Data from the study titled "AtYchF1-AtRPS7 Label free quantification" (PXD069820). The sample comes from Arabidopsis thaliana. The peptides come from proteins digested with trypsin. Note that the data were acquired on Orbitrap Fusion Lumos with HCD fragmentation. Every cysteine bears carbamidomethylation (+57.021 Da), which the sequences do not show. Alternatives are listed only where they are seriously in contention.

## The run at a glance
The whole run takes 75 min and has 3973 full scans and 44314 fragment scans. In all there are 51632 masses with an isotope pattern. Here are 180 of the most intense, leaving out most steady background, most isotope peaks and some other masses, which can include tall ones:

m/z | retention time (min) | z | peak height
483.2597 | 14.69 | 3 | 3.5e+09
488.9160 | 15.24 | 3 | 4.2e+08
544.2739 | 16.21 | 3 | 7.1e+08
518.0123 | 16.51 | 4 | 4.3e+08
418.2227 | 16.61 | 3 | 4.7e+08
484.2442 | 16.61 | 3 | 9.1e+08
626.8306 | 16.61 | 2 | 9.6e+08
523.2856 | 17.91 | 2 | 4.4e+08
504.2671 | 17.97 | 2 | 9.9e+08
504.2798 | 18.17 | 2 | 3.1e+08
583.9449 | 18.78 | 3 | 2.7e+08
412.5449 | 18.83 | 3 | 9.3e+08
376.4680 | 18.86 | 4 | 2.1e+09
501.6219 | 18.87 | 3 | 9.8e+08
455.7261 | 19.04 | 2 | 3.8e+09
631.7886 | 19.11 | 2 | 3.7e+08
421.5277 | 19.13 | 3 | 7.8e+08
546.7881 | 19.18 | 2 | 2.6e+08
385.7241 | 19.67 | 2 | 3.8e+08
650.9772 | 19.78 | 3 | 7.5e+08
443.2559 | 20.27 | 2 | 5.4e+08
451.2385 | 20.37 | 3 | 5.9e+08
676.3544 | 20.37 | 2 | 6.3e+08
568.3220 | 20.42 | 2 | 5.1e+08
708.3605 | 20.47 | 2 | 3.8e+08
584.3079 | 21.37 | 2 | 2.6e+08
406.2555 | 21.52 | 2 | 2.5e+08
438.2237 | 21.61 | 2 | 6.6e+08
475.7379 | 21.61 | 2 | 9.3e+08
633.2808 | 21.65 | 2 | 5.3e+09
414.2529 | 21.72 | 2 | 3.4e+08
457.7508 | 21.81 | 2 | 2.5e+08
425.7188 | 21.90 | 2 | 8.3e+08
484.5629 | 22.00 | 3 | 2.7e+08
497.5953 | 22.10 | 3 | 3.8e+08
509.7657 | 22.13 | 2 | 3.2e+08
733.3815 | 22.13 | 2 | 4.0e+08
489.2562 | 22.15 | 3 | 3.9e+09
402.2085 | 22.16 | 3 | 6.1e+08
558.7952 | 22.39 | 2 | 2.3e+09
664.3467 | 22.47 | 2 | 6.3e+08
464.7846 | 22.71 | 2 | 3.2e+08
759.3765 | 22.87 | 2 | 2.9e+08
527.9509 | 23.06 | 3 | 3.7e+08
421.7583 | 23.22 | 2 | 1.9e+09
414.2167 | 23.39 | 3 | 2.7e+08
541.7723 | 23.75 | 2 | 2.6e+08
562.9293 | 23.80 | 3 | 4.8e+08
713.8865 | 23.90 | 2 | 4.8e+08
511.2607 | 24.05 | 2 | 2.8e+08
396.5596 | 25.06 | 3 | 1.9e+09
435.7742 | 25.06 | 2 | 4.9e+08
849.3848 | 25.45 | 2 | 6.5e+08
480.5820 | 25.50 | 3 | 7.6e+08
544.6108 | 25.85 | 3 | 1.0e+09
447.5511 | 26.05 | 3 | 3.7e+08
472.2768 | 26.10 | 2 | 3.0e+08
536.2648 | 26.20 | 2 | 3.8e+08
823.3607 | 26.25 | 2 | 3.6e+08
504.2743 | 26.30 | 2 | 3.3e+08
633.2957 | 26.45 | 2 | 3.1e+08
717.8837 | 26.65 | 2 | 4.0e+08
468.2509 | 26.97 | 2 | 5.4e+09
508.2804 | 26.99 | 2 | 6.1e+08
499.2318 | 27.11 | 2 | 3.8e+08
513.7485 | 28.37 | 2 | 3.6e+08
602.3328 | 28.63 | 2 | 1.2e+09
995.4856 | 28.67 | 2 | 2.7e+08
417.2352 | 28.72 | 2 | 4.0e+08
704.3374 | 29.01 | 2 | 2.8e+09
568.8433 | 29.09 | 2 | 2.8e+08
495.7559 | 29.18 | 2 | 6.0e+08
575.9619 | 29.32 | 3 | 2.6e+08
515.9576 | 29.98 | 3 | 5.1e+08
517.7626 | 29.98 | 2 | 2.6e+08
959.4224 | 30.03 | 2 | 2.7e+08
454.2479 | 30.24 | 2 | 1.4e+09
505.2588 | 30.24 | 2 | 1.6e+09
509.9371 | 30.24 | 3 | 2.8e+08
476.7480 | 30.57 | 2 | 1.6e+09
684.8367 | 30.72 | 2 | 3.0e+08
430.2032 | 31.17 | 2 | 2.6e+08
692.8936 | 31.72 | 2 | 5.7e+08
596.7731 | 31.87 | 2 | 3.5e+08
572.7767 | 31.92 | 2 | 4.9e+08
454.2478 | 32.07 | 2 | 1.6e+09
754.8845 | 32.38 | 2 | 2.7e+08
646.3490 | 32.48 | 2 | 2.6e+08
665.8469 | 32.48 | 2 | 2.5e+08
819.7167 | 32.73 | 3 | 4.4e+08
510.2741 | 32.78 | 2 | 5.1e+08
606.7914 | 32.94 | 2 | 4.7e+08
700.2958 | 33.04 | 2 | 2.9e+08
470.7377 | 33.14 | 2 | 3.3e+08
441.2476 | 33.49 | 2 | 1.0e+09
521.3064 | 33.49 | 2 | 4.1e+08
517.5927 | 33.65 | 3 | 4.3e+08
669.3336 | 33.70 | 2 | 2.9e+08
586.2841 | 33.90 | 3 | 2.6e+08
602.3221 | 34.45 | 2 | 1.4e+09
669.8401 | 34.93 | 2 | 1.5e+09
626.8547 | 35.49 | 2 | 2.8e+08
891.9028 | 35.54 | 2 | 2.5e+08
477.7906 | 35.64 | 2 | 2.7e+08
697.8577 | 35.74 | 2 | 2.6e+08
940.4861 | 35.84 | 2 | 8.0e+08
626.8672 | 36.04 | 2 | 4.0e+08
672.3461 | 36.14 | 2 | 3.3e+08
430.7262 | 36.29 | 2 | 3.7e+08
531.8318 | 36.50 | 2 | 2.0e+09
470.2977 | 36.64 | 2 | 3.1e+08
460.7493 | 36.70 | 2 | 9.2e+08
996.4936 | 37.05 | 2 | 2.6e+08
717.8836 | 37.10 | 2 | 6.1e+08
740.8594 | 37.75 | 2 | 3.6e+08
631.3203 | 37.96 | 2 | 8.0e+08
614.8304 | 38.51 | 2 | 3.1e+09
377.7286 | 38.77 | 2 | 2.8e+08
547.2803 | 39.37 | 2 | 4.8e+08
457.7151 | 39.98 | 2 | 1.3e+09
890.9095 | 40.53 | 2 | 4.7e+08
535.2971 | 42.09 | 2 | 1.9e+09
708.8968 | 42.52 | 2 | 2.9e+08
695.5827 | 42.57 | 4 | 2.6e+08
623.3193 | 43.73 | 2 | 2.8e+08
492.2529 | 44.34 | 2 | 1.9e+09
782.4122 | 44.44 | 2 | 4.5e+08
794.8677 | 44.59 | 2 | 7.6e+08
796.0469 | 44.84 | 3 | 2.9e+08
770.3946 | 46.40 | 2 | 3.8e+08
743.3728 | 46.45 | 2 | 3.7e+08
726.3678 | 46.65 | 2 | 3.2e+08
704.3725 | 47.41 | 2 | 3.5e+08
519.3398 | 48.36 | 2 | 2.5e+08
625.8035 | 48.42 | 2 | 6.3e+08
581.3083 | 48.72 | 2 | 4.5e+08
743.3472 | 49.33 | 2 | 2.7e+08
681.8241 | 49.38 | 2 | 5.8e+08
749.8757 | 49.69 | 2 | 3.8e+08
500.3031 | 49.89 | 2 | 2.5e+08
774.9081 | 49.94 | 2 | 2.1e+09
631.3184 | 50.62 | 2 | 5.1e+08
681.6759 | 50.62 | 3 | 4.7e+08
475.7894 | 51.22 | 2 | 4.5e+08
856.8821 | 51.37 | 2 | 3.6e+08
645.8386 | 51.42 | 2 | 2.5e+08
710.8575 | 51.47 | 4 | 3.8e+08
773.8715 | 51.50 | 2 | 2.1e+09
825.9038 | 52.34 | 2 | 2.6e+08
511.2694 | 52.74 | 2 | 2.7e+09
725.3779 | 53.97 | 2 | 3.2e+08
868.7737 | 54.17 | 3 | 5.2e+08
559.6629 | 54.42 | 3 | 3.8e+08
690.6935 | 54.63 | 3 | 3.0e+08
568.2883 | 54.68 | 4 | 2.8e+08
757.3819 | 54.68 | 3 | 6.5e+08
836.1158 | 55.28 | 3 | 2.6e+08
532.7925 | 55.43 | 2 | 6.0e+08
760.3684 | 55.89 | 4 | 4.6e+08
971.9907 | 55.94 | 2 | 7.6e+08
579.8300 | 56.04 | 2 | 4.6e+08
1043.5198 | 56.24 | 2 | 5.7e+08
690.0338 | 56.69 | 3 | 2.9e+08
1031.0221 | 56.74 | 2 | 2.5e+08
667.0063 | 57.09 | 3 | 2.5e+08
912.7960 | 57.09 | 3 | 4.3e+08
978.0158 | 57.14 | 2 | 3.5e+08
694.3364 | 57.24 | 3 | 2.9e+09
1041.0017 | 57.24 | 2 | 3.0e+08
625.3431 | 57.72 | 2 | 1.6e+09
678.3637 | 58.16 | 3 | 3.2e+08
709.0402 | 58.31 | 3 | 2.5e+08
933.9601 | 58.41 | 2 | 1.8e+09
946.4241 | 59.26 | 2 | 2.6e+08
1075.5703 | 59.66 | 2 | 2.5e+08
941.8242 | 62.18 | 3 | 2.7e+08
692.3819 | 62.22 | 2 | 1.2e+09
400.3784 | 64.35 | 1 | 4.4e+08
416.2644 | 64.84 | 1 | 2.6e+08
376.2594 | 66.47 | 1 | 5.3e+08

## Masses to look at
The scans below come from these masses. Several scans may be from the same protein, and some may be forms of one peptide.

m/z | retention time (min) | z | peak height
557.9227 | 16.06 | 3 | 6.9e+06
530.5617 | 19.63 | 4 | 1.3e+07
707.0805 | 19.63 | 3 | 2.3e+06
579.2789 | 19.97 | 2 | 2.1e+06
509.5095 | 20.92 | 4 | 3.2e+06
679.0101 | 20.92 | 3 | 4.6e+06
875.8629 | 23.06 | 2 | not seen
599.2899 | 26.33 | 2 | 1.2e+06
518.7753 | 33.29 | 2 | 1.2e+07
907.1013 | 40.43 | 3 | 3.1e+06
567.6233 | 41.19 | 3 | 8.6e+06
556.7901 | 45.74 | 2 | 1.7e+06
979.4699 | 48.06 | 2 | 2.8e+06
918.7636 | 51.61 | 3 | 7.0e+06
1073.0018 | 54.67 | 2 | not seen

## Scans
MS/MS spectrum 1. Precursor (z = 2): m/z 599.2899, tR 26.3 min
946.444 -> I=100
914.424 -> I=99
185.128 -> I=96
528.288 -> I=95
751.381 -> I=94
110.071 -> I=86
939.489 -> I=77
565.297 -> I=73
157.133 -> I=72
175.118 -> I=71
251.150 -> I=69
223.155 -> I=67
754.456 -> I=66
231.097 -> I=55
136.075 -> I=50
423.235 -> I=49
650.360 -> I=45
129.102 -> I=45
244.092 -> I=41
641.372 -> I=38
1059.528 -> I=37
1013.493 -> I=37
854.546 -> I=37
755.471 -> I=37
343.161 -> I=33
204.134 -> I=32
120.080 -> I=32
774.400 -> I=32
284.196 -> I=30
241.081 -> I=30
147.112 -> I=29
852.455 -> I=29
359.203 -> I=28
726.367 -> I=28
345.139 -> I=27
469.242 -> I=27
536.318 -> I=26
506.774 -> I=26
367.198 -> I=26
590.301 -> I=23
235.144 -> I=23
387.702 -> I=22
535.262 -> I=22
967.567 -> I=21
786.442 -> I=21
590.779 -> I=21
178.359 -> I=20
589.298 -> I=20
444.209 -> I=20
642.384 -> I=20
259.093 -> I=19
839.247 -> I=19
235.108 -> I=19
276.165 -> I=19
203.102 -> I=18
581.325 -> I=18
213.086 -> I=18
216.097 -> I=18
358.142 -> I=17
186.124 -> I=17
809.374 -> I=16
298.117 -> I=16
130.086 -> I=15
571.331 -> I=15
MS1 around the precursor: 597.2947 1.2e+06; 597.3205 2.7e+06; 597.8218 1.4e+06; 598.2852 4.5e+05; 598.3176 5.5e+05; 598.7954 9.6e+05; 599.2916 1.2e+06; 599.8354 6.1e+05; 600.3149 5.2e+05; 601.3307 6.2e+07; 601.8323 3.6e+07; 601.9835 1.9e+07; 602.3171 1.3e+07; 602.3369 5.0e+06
Fragment annotation: 175.12 = y1, 276.17 = y2, 423.24 = y3, 536.32 = y4, 650.36 = y5, 852.46 = y7, 939.49 = y8, 259.09 = b2, 367.20 = y6-18^2, 241.08 = b2-18, 231.10 = a2, 590.78 = parent-17^2, 120.08 = Imm-F
Top hit: EESTTNLFTR, probability 99%
Likely interfering peptide: ALVYGEPTYGK [z=2] - 147.11 = y1, 185.13 = b2, 204.13 = y2, 284.20 = b3, 565.30 = y5, 914.42 = y8, 1013.49 = y9

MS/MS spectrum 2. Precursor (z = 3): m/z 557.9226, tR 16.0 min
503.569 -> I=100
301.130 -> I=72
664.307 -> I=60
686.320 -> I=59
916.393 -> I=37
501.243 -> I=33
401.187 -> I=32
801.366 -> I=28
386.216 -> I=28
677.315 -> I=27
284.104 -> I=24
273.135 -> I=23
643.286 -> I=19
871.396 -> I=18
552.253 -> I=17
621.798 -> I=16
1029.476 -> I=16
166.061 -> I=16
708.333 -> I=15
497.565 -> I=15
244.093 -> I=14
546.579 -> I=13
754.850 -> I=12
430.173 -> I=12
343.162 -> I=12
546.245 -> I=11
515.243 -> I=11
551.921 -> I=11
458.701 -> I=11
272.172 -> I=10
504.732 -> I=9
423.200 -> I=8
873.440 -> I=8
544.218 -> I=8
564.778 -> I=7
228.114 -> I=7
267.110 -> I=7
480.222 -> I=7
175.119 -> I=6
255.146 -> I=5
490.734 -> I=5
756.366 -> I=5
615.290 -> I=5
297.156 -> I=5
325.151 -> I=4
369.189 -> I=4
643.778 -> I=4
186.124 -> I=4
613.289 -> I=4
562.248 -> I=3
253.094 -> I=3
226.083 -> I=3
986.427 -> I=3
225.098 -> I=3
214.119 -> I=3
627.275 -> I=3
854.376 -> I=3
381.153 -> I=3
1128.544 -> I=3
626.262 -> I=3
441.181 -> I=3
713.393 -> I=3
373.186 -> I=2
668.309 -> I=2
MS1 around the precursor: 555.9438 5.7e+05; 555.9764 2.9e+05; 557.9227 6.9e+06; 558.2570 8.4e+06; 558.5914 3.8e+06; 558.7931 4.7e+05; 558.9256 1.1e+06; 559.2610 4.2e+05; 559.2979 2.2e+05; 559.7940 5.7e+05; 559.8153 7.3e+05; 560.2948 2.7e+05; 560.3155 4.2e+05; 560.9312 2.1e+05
Fragment annotation: 175.12 = y1, 272.17 = y2, 386.22 = y3, 501.24 = y4, 664.31 = y5, 801.37 = y6, 401.19 = y6^2, 916.39 = y7, 458.70 = y7^2, 1029.48 = y8, 515.24 = y8^2, 1128.54 = y9, 564.78 = y9^2, 621.80 = y10^2, 686.32 = y11^2, 754.85 = y12^2, 503.57 = y12^3, 301.13 = b2, 430.17 = b3, 544.22 = b4, 643.29 = b5, 756.37 = b6, 871.40 = b7, 504.73 = b8^2, 643.78 = b10^2, 255.15 = y2-17, 369.19 = y3-17, 613.29 = y10-17^2, 677.32 = y11-18^2, 626.26 = b5-17, 854.38 = b7-17, 273.14 = a2, 615.29 = a5, 551.92 = parent-18^3, 552.25 = parent-17^3, 186.12 = internal NV-28, 214.12 = internal NV, 225.10 = internal DH-28, 226.08 = internal EN-18, 244.09 = internal EN, 253.09 = internal DH, 267.11 = internal HE, 325.15 = internal ENV-18, 343.16 = internal ENV, 381.15 = internal HEN, 480.22 = internal HENV
Top hit: YHENVIDHYDNPR, probability 99%

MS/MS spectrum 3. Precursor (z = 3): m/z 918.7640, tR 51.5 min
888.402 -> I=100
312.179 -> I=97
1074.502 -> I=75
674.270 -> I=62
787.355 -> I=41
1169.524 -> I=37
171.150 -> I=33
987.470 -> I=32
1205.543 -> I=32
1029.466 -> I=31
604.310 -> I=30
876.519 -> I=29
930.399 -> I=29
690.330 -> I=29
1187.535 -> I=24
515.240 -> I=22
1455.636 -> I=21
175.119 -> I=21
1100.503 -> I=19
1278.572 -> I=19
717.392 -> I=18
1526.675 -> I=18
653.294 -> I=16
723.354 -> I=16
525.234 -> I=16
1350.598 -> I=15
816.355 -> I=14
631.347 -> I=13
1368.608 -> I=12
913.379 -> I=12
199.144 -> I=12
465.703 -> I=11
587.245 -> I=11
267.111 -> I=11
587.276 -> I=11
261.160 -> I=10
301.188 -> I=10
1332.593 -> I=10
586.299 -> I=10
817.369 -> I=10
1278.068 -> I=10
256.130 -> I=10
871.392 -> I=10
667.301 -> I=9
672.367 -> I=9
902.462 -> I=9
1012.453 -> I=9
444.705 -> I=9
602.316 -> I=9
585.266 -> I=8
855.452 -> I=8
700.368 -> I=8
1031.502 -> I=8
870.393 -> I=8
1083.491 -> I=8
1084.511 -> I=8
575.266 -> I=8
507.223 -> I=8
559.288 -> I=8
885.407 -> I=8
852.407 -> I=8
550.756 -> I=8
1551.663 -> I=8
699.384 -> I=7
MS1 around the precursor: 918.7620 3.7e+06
Fragment annotation: none made
Top hit: unknown
Some peaks fit a peptide that may have been co-isolated: VVPGTGPDQYNVASYMSVTLSCDHR [z=3] - 175.12 = y1, 199.14 = b2, 312.18 = y2, 674.27 = y5, 787.36 = y6, 888.40 = y7, 987.47 = y8, 1074.50 = y9, 1205.54 = y10, 1368.61 = y11, 1455.64 = y12, 1526.68 = y13

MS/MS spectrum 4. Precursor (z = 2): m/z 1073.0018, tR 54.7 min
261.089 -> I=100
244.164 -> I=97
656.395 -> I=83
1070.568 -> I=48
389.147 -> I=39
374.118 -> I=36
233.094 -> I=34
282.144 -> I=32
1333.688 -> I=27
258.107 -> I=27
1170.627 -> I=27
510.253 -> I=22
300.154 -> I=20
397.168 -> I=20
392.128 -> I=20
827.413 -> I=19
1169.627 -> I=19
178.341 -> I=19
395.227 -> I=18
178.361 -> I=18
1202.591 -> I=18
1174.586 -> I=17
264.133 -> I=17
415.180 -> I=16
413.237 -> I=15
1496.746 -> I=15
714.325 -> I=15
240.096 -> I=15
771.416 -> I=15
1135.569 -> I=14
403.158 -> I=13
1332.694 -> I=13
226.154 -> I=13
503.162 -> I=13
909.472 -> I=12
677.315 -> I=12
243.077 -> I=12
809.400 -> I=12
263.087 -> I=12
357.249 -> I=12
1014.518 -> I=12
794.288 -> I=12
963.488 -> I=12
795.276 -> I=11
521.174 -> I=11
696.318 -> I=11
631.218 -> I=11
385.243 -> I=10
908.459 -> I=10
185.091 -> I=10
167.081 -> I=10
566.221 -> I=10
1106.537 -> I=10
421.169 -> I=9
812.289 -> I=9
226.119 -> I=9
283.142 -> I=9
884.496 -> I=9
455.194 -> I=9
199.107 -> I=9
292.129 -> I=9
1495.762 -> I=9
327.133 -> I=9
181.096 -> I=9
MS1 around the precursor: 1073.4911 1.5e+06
Fragment annotation: 244.16 = y2, 357.25 = y3, 656.40 = y6, 771.42 = y7, 884.50 = y8, 1070.57 = y10, 1169.63 = y11, 1332.69 = y12, 1495.76 = y13, 261.09 = b2, 392.13 = b3, 521.17 = b4, 812.29 = b6, 226.15 = y2-18, 243.08 = b2-18, 374.12 = b3-18, 503.16 = b4-18, 631.22 = b5-18, 794.29 = b6-18, 233.09 = a2, 181.10 = internal PT-18, 199.11 = internal PT, 240.10 = internal EQ-18, 258.11 = internal EQ, 263.09 = internal MM, 264.13 = internal QY-28, 282.14 = internal GEI-18, 292.13 = internal QY, 300.15 = internal GEI, 327.13 = internal YY, 389.15 = internal MEQ, 403.16 = internal EQY-18, 413.24 = internal PTTI, 415.18 = internal GEID, 421.17 = internal EQY, 1170.63 = y11 iso1, 1333.69 = y12 iso1
Top hit: EMMEQYYVGEIDPTTIPK as its M+1 isotope, probability 99%

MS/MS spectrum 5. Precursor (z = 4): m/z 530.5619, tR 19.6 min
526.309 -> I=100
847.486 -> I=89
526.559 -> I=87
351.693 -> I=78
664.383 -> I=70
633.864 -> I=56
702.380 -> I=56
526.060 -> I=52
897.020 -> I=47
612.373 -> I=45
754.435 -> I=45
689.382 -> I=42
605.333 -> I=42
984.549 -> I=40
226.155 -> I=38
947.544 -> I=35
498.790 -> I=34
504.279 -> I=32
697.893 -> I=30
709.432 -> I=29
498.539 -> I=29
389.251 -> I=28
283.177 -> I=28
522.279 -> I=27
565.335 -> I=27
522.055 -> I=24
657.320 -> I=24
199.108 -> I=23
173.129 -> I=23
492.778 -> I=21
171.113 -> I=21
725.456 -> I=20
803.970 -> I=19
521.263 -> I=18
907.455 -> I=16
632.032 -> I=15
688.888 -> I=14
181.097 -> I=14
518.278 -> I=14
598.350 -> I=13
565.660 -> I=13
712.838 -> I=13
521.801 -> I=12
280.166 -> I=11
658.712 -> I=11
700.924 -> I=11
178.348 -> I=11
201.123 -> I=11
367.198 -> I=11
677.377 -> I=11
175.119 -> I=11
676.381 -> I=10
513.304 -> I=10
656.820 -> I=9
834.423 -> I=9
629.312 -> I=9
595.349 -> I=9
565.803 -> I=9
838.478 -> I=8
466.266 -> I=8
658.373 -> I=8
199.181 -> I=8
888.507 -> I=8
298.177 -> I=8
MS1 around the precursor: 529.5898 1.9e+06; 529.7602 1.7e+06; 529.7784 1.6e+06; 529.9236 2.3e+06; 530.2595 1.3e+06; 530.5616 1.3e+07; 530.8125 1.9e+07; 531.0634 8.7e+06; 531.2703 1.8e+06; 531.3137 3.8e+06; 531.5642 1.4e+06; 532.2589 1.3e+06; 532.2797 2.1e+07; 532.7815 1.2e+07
Fragment annotation: 175.12 = y1, 389.25 = y3, 504.28 = y4, 605.33 = y5, 702.38 = y6, 351.69 = y6^2, 984.55 = y9, 492.78 = y9^2, 633.86 = y12^2, 697.89 = y13^2, 754.44 = y14^2, 803.97 = y15^2, 847.49 = y16^2, 897.02 = y17^2, 598.35 = y17^3, 947.54 = y18^2, 632.03 = y18^3, 664.38 = y19^3, 498.54 = y19^4, 226.16 = b2, 513.30 = b5, 612.37 = b6, 725.46 = b7, 709.43 = b14^2, 688.89 = y13-18^2, 689.38 = y13-17^2, 838.48 = y16-18^2, 888.51 = y17-17^2, 595.35 = b6-17, 298.18 = b6-17^2, 700.92 = b14-17^2, 526.06 = parent-18^4, 526.31 = parent-17^4, 171.11 = internal PT-28, 173.13 = internal TV-28, 181.10 = internal PT-18, 199.11 = internal PT, 201.12 = internal TV, 283.18 = internal GPK, 498.79 = y19^4 iso1, 526.56 = parent-17^4 iso1
Top hit: KPTVSVIQGPKPGKPTDLTR, probability 99%

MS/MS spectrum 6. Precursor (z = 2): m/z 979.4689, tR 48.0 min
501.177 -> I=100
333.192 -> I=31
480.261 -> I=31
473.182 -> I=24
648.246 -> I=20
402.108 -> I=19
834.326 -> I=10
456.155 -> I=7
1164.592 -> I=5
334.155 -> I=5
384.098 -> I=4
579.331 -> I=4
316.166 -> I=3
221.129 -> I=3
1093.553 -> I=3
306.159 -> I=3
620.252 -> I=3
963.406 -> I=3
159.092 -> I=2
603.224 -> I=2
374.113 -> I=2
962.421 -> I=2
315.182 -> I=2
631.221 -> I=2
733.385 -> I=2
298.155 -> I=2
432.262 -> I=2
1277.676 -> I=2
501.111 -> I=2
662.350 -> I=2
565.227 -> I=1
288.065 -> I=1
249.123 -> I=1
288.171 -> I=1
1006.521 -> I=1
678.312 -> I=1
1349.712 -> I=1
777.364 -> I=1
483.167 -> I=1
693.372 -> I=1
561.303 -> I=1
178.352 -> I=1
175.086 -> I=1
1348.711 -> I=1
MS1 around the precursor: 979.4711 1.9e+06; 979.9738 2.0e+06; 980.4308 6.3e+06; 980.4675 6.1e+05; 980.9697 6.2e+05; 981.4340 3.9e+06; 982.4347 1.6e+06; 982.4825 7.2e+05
Fragment annotation: 432.26 = y3, 561.30 = y4, 662.35 = y5, 733.39 = y6, 1006.52 = y9, 1093.55 = y10, 1164.59 = y11, 1277.68 = y12, 1348.71 = y13, 249.12 = b2, 221.13 = a2, 159.09 = Imm-W, 1349.71 = y13 iso1
Top hit: TFGCGSAIASSSVATEWVK, probability 80%; TFGCGSAIASSSVATEVWK, probability 10%

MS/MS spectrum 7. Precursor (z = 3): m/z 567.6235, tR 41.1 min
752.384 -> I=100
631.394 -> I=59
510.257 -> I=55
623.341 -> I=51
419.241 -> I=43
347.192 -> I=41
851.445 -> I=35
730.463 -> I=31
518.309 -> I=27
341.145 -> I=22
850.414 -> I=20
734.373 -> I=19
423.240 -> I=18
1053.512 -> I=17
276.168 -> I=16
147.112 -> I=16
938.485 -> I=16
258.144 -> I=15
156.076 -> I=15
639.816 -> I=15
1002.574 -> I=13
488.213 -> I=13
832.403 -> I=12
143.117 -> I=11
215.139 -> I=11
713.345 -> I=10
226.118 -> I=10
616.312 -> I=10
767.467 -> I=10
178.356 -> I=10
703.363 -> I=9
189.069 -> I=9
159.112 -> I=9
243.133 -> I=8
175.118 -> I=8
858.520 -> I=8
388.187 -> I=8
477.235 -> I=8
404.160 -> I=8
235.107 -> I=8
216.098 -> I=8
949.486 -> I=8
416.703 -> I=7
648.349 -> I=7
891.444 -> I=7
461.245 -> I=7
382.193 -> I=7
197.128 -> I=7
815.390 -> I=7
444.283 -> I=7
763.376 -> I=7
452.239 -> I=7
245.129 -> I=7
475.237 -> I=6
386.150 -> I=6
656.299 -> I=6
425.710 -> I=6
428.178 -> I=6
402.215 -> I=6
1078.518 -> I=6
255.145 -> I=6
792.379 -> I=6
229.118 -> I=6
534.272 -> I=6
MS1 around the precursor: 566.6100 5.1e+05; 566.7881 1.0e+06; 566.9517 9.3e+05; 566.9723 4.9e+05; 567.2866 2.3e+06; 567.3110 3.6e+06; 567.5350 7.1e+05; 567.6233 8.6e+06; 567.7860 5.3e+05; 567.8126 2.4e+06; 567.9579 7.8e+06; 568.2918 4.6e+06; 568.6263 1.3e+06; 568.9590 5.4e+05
Fragment annotation: 147.11 = y1, 347.19 = y3, 510.26 = y4, 623.34 = y5, 752.38 = y6, 851.45 = y7, 938.49 = y8, 1053.51 = y9, 639.82 = y11^2, 276.17 = b2, 423.24 = b3, 648.35 = b5, 763.38 = b6, 382.19 = b6^2, 850.41 = b7, 425.71 = b7^2, 949.49 = b8, 475.24 = b8^2, 1078.52 = b9, 258.14 = y2-18, 734.37 = y6-18, 832.40 = b7-18, 416.70 = b7-18^2, 215.14 = internal EL-28, 226.12 = internal PQ, 229.12 = internal VE, 235.11 = internal YA, 243.13 = internal EL, 245.13 = internal FP, 341.15 = internal PQD, 428.18 = internal PQDS, 477.24 = internal ELYA, 488.21 = internal FPQD
Top hit: FKFPQDSVELYAEK, probability 99%
Likely interfering peptide: MGSQVLVPFR [z=2] - 175.12 = y1, 189.07 = b2, 404.16 = b4, 419.24 = y3, 518.31 = y4, 616.31 = b6, 631.39 = y5, 730.46 = y6, 858.52 = y7, 1002.57 = y9

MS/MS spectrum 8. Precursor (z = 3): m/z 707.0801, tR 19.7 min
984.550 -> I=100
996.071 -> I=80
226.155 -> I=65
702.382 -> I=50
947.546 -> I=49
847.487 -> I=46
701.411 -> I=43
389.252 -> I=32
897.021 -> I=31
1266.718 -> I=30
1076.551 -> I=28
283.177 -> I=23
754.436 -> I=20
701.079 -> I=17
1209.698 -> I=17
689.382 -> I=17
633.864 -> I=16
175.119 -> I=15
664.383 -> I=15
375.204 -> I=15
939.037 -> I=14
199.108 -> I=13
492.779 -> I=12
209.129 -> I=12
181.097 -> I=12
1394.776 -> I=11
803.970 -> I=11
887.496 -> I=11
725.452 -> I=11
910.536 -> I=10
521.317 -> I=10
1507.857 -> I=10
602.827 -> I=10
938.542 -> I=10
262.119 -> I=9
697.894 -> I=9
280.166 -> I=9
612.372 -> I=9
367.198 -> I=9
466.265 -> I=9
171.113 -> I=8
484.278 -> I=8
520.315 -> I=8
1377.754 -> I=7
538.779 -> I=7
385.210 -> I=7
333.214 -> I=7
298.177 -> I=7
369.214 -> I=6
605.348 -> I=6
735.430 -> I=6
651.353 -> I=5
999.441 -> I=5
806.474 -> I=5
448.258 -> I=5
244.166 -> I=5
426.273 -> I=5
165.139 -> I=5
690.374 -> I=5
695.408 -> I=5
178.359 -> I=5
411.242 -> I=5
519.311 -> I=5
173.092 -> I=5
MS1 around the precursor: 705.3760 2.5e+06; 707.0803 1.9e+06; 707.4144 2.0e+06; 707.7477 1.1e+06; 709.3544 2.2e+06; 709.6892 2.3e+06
The same neutral mass as scan 5, at another charge and at about the same time. Shared peaks include that scan's y12^2, y13^2, y14^2, y15^2, y16^2, y17^2, y18^2 and y19^3.
Fragment annotation: 175.12 = y1, 389.25 = y3, 702.38 = y6, 887.50 = y8, 984.55 = y9, 492.78 = y9^2, 1209.70 = y11, 605.35 = y11^2, 1266.72 = y12, 633.86 = y12^2, 1394.78 = y13, 697.89 = y13^2, 1507.86 = y14, 754.44 = y14^2, 803.97 = y15^2, 847.49 = y16^2, 897.02 = y17^2, 947.55 = y18^2, 996.07 = y19^2, 664.38 = y19^3, 226.16 = b2, 426.27 = b4, 612.37 = b6, 725.45 = b7, 910.54 = b9, 1377.75 = y13-17, 689.38 = y13-17^2, 938.54 = y18-18^2, 939.04 = y18-17^2, 209.13 = b2-17, 298.18 = b6-17^2, 701.08 = parent-18^3, 701.41 = parent-17^3, 171.11 = internal PT-28, 181.10 = internal PT-18, 199.11 = internal PT, 283.18 = internal GPK, 385.21 = internal PTVS, 484.28 = internal PTVSV
Top hit: KPTVSVIQGPKPGKPTDLTR, probability 99%

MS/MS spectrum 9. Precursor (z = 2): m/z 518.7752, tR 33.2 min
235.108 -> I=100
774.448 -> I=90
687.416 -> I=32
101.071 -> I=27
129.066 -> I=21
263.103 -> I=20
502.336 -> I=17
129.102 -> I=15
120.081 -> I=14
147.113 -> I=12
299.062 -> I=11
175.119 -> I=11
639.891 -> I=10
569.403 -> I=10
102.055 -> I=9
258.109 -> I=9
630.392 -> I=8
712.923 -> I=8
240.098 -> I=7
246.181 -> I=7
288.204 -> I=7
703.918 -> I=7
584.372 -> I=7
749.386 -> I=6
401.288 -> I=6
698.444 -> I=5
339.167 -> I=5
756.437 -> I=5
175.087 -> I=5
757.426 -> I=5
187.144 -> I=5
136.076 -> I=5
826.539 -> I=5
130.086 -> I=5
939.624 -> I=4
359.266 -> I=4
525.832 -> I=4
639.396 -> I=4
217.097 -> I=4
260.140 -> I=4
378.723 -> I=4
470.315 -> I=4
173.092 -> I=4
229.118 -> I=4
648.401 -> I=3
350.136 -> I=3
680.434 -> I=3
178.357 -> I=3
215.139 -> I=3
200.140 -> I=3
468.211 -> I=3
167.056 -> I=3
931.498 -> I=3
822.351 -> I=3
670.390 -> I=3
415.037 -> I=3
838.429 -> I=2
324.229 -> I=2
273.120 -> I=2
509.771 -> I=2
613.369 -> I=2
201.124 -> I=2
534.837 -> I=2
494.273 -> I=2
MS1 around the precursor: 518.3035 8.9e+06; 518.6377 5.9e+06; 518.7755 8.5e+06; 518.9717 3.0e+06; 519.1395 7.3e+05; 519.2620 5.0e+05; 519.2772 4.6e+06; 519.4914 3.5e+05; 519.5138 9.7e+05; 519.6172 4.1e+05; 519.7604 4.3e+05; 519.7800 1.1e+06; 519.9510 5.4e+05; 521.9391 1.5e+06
Fragment annotation: 175.12 = y1, 288.20 = y2, 401.29 = y3, 502.34 = y4, 630.39 = y5, 687.42 = y6, 774.45 = y7, 263.10 = b2, 350.14 = b3, 613.37 = y5-17, 670.39 = y6-17, 756.44 = y7-18, 757.43 = y7-17, 378.72 = y7-18^2, 235.11 = a2, 509.77 = parent-18^2, 187.14 = internal TL-28, 215.14 = internal TL, 273.12 = internal SGQ, 101.07 = Imm-Q, 120.08 = Imm-F
Top hit: DFSGQTLIR, probability 99%
Likely interfering peptide: GAEQVELKEPILVK [z=3] - 129.07 = b2, 147.11 = y1, 246.18 = y2, 258.11 = b3, 359.27 = y3, 569.40 = y5, 698.44 = y6, 826.54 = y7, 939.62 = y8

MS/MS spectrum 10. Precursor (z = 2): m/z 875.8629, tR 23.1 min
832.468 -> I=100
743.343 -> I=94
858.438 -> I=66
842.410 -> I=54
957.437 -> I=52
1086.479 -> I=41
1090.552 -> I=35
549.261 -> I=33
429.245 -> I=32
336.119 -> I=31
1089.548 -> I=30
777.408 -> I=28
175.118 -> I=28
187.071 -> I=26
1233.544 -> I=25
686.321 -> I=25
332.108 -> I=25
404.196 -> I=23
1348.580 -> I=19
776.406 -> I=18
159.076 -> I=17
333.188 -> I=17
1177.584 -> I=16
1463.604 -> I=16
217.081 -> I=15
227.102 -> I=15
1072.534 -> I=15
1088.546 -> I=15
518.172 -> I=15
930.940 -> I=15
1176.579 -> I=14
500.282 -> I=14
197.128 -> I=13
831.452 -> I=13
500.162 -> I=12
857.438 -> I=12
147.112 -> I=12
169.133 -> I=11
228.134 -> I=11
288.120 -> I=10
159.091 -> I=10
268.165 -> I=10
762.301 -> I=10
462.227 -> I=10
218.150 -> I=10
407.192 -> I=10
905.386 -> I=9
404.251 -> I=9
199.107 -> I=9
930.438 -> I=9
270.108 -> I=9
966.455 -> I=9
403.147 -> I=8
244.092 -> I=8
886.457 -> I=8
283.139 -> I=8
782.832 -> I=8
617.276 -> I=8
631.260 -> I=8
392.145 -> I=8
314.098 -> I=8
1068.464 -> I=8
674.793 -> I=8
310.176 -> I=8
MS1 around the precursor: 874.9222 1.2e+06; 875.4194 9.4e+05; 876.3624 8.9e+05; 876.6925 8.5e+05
Fragment annotation: 175.12 = y1, 333.19 = y3, 462.23 = y4, 549.26 = y5, 686.32 = y6, 743.34 = y7, 842.41 = y8, 957.44 = y9, 1086.48 = y10, 1233.54 = y11, 617.28 = y11^2, 1348.58 = y12, 674.79 = y12^2, 1463.60 = y13, 782.83 = y14^2, 187.07 = b2, 288.12 = b3, 403.15 = b4, 518.17 = b5, 1068.46 = y10-18, 270.11 = b3-18, 500.16 = b5-18, 159.08 = a2, 217.08 = internal TD, 314.10 = internal TDD-18, 332.11 = internal TDD, 392.15 = internal DFE
Top hit: DATDDFEDVGHSESAR, probability 99%

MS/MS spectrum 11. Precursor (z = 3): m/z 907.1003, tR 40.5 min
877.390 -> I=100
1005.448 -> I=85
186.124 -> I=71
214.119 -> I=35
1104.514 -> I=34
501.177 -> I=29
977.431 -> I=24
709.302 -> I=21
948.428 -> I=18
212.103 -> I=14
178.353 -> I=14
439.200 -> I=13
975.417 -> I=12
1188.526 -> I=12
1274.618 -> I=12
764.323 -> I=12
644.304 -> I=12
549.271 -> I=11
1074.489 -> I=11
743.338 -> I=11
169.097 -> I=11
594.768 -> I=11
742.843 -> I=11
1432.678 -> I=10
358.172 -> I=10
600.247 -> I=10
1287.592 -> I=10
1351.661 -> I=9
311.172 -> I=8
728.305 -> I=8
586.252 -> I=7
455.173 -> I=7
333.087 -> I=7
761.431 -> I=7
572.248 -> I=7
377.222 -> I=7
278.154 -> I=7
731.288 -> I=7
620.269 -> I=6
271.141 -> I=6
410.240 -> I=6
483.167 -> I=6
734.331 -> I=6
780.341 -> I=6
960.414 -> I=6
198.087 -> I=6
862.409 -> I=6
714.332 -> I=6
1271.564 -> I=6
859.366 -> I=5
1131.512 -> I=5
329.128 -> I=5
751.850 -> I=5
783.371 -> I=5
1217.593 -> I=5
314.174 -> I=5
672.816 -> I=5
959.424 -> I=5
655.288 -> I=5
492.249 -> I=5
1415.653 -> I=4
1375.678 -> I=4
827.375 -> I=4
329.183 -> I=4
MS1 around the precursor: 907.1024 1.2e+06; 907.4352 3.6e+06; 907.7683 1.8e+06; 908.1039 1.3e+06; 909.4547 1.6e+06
Fragment annotation: 278.15 = y2, 377.22 = y3, 492.25 = y4, 549.27 = y5, 709.30 = y6, 780.34 = y7, 877.39 = y8, 439.20 = y8^2, 948.43 = y9, 1005.45 = y10, 1104.51 = y11, 1217.59 = y12, 1274.62 = y13, 1375.68 = y14, 1432.68 = y15, 214.12 = b2, 271.14 = b3, 358.17 = b4, 620.27 = b6, 862.41 = b8, 977.43 = b9, 1074.49 = b10, 1188.53 = b11, 594.77 = b11^2, 1287.59 = b12, 644.30 = b12^2, 672.82 = b13^2, 751.85 = b15^2, 1415.65 = y15-17, 959.42 = b9-18, 960.41 = b9-17, 586.25 = b11-17^2, 714.33 = b14-18^2, 742.84 = b15-18^2, 743.34 = b15-17^2, 186.12 = a2, 169.10 = internal AP, 212.10 = internal PN, 311.17 = internal PNV, 329.13 = internal PAC, 329.18 = internal GTGL, 333.09 = internal CGD, 501.18 = internal PACGD, 600.25 = internal PACGDV
Top hit: NVGSFDKNDPNVGTGLVGAPACGDVMK, probability 99%

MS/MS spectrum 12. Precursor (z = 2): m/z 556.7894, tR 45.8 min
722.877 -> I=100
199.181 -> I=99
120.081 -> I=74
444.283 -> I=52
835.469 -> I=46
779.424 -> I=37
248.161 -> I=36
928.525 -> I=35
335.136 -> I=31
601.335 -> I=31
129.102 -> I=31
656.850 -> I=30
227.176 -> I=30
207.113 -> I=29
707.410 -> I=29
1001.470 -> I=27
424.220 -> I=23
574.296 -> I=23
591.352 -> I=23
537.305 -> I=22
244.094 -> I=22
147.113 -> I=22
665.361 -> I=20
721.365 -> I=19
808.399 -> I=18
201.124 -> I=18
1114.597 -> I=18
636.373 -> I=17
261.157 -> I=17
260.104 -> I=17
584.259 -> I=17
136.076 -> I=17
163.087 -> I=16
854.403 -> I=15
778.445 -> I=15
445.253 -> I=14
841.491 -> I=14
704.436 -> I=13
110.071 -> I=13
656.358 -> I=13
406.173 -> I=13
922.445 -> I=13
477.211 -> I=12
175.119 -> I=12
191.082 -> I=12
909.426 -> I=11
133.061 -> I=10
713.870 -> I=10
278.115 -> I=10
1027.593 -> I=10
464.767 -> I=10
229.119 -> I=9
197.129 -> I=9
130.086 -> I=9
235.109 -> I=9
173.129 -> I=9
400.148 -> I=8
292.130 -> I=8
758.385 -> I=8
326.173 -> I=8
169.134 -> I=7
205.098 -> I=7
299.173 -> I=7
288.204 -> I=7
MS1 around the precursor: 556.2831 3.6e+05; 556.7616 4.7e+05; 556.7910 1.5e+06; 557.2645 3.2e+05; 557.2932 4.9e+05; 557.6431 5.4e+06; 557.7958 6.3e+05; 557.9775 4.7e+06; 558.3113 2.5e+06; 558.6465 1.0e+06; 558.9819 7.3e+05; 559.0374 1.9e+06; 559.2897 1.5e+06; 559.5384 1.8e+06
Fragment annotation: 147.11 = y1, 261.16 = y2, 424.22 = y3, 537.31 = y4, 636.37 = y5, 707.41 = y6, 778.45 = y7, 835.47 = y8, 278.12 = b2, 335.14 = b3, 406.17 = b4, 477.21 = b5, 129.10 = y1-18, 130.09 = y1-17, 260.10 = b2-18, 299.17 = internal GAAV, 120.08 = Imm-F, 136.08 = Imm-Y
Top hit: [Carbamyl]-SFGAAVIYNK, probability 90%

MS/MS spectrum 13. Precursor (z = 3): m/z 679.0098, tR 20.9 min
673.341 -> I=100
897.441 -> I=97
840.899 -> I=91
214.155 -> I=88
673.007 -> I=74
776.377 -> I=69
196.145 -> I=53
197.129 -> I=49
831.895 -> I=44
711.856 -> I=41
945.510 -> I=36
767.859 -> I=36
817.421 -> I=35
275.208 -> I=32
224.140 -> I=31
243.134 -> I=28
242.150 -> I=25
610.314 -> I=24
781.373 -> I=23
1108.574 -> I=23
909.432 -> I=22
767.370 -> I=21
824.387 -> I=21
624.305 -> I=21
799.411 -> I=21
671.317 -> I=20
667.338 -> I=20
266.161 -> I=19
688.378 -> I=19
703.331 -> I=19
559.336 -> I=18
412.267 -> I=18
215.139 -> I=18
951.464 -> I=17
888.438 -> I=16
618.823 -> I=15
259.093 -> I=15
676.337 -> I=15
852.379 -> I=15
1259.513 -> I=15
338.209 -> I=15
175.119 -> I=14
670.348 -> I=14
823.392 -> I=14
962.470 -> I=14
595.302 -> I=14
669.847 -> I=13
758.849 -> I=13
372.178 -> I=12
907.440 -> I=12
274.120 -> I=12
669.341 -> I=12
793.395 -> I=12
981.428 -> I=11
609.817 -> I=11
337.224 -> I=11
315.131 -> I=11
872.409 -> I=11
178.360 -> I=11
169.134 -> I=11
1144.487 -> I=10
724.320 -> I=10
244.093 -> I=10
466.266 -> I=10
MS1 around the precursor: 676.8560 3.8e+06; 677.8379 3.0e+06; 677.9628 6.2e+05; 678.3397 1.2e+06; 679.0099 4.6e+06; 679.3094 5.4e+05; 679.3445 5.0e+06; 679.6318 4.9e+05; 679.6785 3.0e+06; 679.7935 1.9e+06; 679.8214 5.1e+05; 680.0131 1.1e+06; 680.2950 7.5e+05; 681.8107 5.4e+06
Fragment annotation: 275.21 = y2, 412.27 = y3, 559.34 = y4, 688.38 = y5, 817.42 = y6, 945.51 = y7, 1108.57 = y8, 618.82 = y9^2, 676.34 = y10^2, 711.86 = y11^2, 776.38 = y12^2, 840.90 = y13^2, 897.44 = y14^2, 242.15 = b2, 799.41 = y6-18, 609.82 = y9-18^2, 610.31 = y9-17^2, 767.37 = y12-18^2, 767.86 = y12-17^2, 831.90 = y13-18^2, 888.44 = y14-18^2, 224.14 = b2-18, 337.22 = b3-18, 338.21 = b3-17, 466.27 = b4-18, 667.34 = b6-17, 781.37 = b7-18, 909.43 = b8-18, 214.16 = a2, 673.01 = parent-18^3, 673.34 = parent-17^3, 215.14 = internal IE-28, 243.13 = internal IE, 244.09 = internal DQ, 259.09 = internal EE, 266.16 = internal HK, 315.13 = internal ADQ, 372.18 = internal IEE
Top hit: QIIEEADQYKEEFHKK, probability 99%

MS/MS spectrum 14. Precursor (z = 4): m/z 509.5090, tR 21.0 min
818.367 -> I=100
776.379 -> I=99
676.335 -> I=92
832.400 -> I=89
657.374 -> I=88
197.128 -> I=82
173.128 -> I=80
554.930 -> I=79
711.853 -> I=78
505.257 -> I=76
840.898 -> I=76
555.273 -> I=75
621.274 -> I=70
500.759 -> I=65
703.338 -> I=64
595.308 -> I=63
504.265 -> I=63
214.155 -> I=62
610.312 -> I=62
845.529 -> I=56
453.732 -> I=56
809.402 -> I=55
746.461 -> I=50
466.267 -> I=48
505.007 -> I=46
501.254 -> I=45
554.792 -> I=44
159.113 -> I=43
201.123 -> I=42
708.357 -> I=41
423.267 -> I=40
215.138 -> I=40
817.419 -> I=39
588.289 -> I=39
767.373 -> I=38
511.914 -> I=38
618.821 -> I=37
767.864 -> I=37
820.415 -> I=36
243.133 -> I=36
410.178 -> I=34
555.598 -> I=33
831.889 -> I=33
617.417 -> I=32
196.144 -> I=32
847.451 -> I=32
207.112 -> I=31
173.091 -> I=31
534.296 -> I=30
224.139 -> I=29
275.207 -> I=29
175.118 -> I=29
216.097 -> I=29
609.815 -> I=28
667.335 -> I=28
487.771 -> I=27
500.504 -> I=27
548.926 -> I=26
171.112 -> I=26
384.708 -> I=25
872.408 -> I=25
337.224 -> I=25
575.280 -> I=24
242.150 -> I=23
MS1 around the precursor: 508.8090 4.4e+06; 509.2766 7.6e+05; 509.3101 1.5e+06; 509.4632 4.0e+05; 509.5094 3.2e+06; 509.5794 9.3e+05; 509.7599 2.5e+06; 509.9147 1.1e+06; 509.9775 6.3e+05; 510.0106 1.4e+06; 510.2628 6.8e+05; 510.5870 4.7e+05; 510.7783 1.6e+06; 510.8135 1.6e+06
Same neutral mass as scan 13, in a different charge state and at about the same time. Shared peaks include that scan's b2, y2, y6, y9^2, y10^2, y11^2, y12^2 and y13^2.
Fragment annotation: 275.21 = y2, 817.42 = y6, 554.79 = y8^2, 618.82 = y9^2, 676.34 = y10^2, 711.85 = y11^2, 776.38 = y12^2, 840.90 = y13^2, 242.15 = b2, 610.31 = y9-17^2, 703.34 = y11-17^2, 767.37 = y12-18^2, 767.86 = y12-17^2, 831.89 = y13-18^2, 224.14 = b2-18, 337.22 = b3-18, 466.27 = b4-18, 595.31 = b5-18, 667.34 = b6-17, 214.16 = a2, 505.01 = parent-18^4, 505.26 = parent-17^4
Top hit: QIIEEADQYKEEFHKK, probability 99%

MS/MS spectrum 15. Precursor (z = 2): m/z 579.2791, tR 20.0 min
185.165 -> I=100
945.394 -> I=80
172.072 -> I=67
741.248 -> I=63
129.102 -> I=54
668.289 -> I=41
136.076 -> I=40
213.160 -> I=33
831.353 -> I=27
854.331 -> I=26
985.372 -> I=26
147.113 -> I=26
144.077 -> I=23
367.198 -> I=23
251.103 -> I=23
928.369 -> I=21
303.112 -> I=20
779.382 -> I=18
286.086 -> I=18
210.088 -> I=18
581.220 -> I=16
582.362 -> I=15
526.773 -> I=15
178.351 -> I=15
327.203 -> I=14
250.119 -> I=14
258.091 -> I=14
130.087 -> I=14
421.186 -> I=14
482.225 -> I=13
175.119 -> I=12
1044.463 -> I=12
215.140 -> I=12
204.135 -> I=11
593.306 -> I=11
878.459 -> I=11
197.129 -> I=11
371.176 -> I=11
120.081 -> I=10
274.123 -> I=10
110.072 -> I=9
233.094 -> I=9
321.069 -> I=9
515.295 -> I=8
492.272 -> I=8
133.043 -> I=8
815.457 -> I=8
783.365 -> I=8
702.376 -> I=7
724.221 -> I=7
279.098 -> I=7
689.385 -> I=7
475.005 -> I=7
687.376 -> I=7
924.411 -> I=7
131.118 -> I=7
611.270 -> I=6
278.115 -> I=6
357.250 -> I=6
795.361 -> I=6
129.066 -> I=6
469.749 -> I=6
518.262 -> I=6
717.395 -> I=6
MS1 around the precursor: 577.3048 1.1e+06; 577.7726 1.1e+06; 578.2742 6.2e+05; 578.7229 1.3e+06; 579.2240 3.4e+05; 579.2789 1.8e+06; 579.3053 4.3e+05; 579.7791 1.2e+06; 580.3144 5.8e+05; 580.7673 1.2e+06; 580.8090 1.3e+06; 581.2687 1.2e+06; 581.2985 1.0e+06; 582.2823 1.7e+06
Fragment annotation: 147.11 = y1, 204.14 = y2, 367.20 = y3, 482.23 = y4, 611.27 = y5, 668.29 = y6, 831.35 = y7, 945.39 = y8, 1044.46 = y9, 213.16 = b2, 327.20 = b3, 129.10 = y1-18, 130.09 = y1-17, 928.37 = y8-17, 185.17 = a2, 136.08 = Imm-Y
Top hit: LVNYGEDYGK, probability 99%

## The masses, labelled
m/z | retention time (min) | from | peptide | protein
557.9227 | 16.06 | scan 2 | YHENVIDHYDNPR | ISU1
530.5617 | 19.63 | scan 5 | KPTVSVIQGPKPGKPTDLTR | CLC2
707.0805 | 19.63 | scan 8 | KPTVSVIQGPKPGKPTDLTR | CLC2
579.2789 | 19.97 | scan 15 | LVNYGEDYGK | RPL14A
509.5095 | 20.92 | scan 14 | QIIEEADQYKEEFHKK | CLC2
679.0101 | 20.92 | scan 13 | QIIEEADQYKEEFHKK | CLC2
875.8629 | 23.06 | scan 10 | DATDDFEDVGHSESAR | CYTB5-B
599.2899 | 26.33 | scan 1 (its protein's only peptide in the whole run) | EESTTNLFTR | hypothetical protein (A0A384KMS3) (rests on one peptide)
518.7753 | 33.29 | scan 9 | DFSGQTLIR | At2g44920
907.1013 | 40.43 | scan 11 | NVGSFDKNDPNVGTGLVGAPACGDVMK | ISU1
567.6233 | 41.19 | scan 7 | FKFPQDSVELYAEK | RPS3C
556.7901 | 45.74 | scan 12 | [Carbamyl]-SFGAAVIYNK | PIP2-1 (or a close relative)
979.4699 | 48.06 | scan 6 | TFGCGSAIASSSVATEWVK (uncertain) | ISU1, if the peptide is right
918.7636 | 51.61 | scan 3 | no label | -
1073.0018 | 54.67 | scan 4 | EMMEQYYVGEIDPTTIPK as its M+1 isotope | CYTB5-B

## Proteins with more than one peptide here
- Scans 2 and 11: 2 peptides of Iron-sulfur cluster assembly protein 1 (ISU1, O49627). These scans cover residues 29-68 of its 167 residues. Scan 6 may belong here too.
- Scans 4 and 10: 2 peptides of Cytochrome b5 isoform B (CYTB5-B, O48845). These scans cover residues 54-87 of its 134 residues.
- Scans 5, 8, 13 and 14: 2 peptides of Clathrin light chain 2 (CLC2, O04209). These scans cover residues 115-130 and 193-212 of its 258 residues.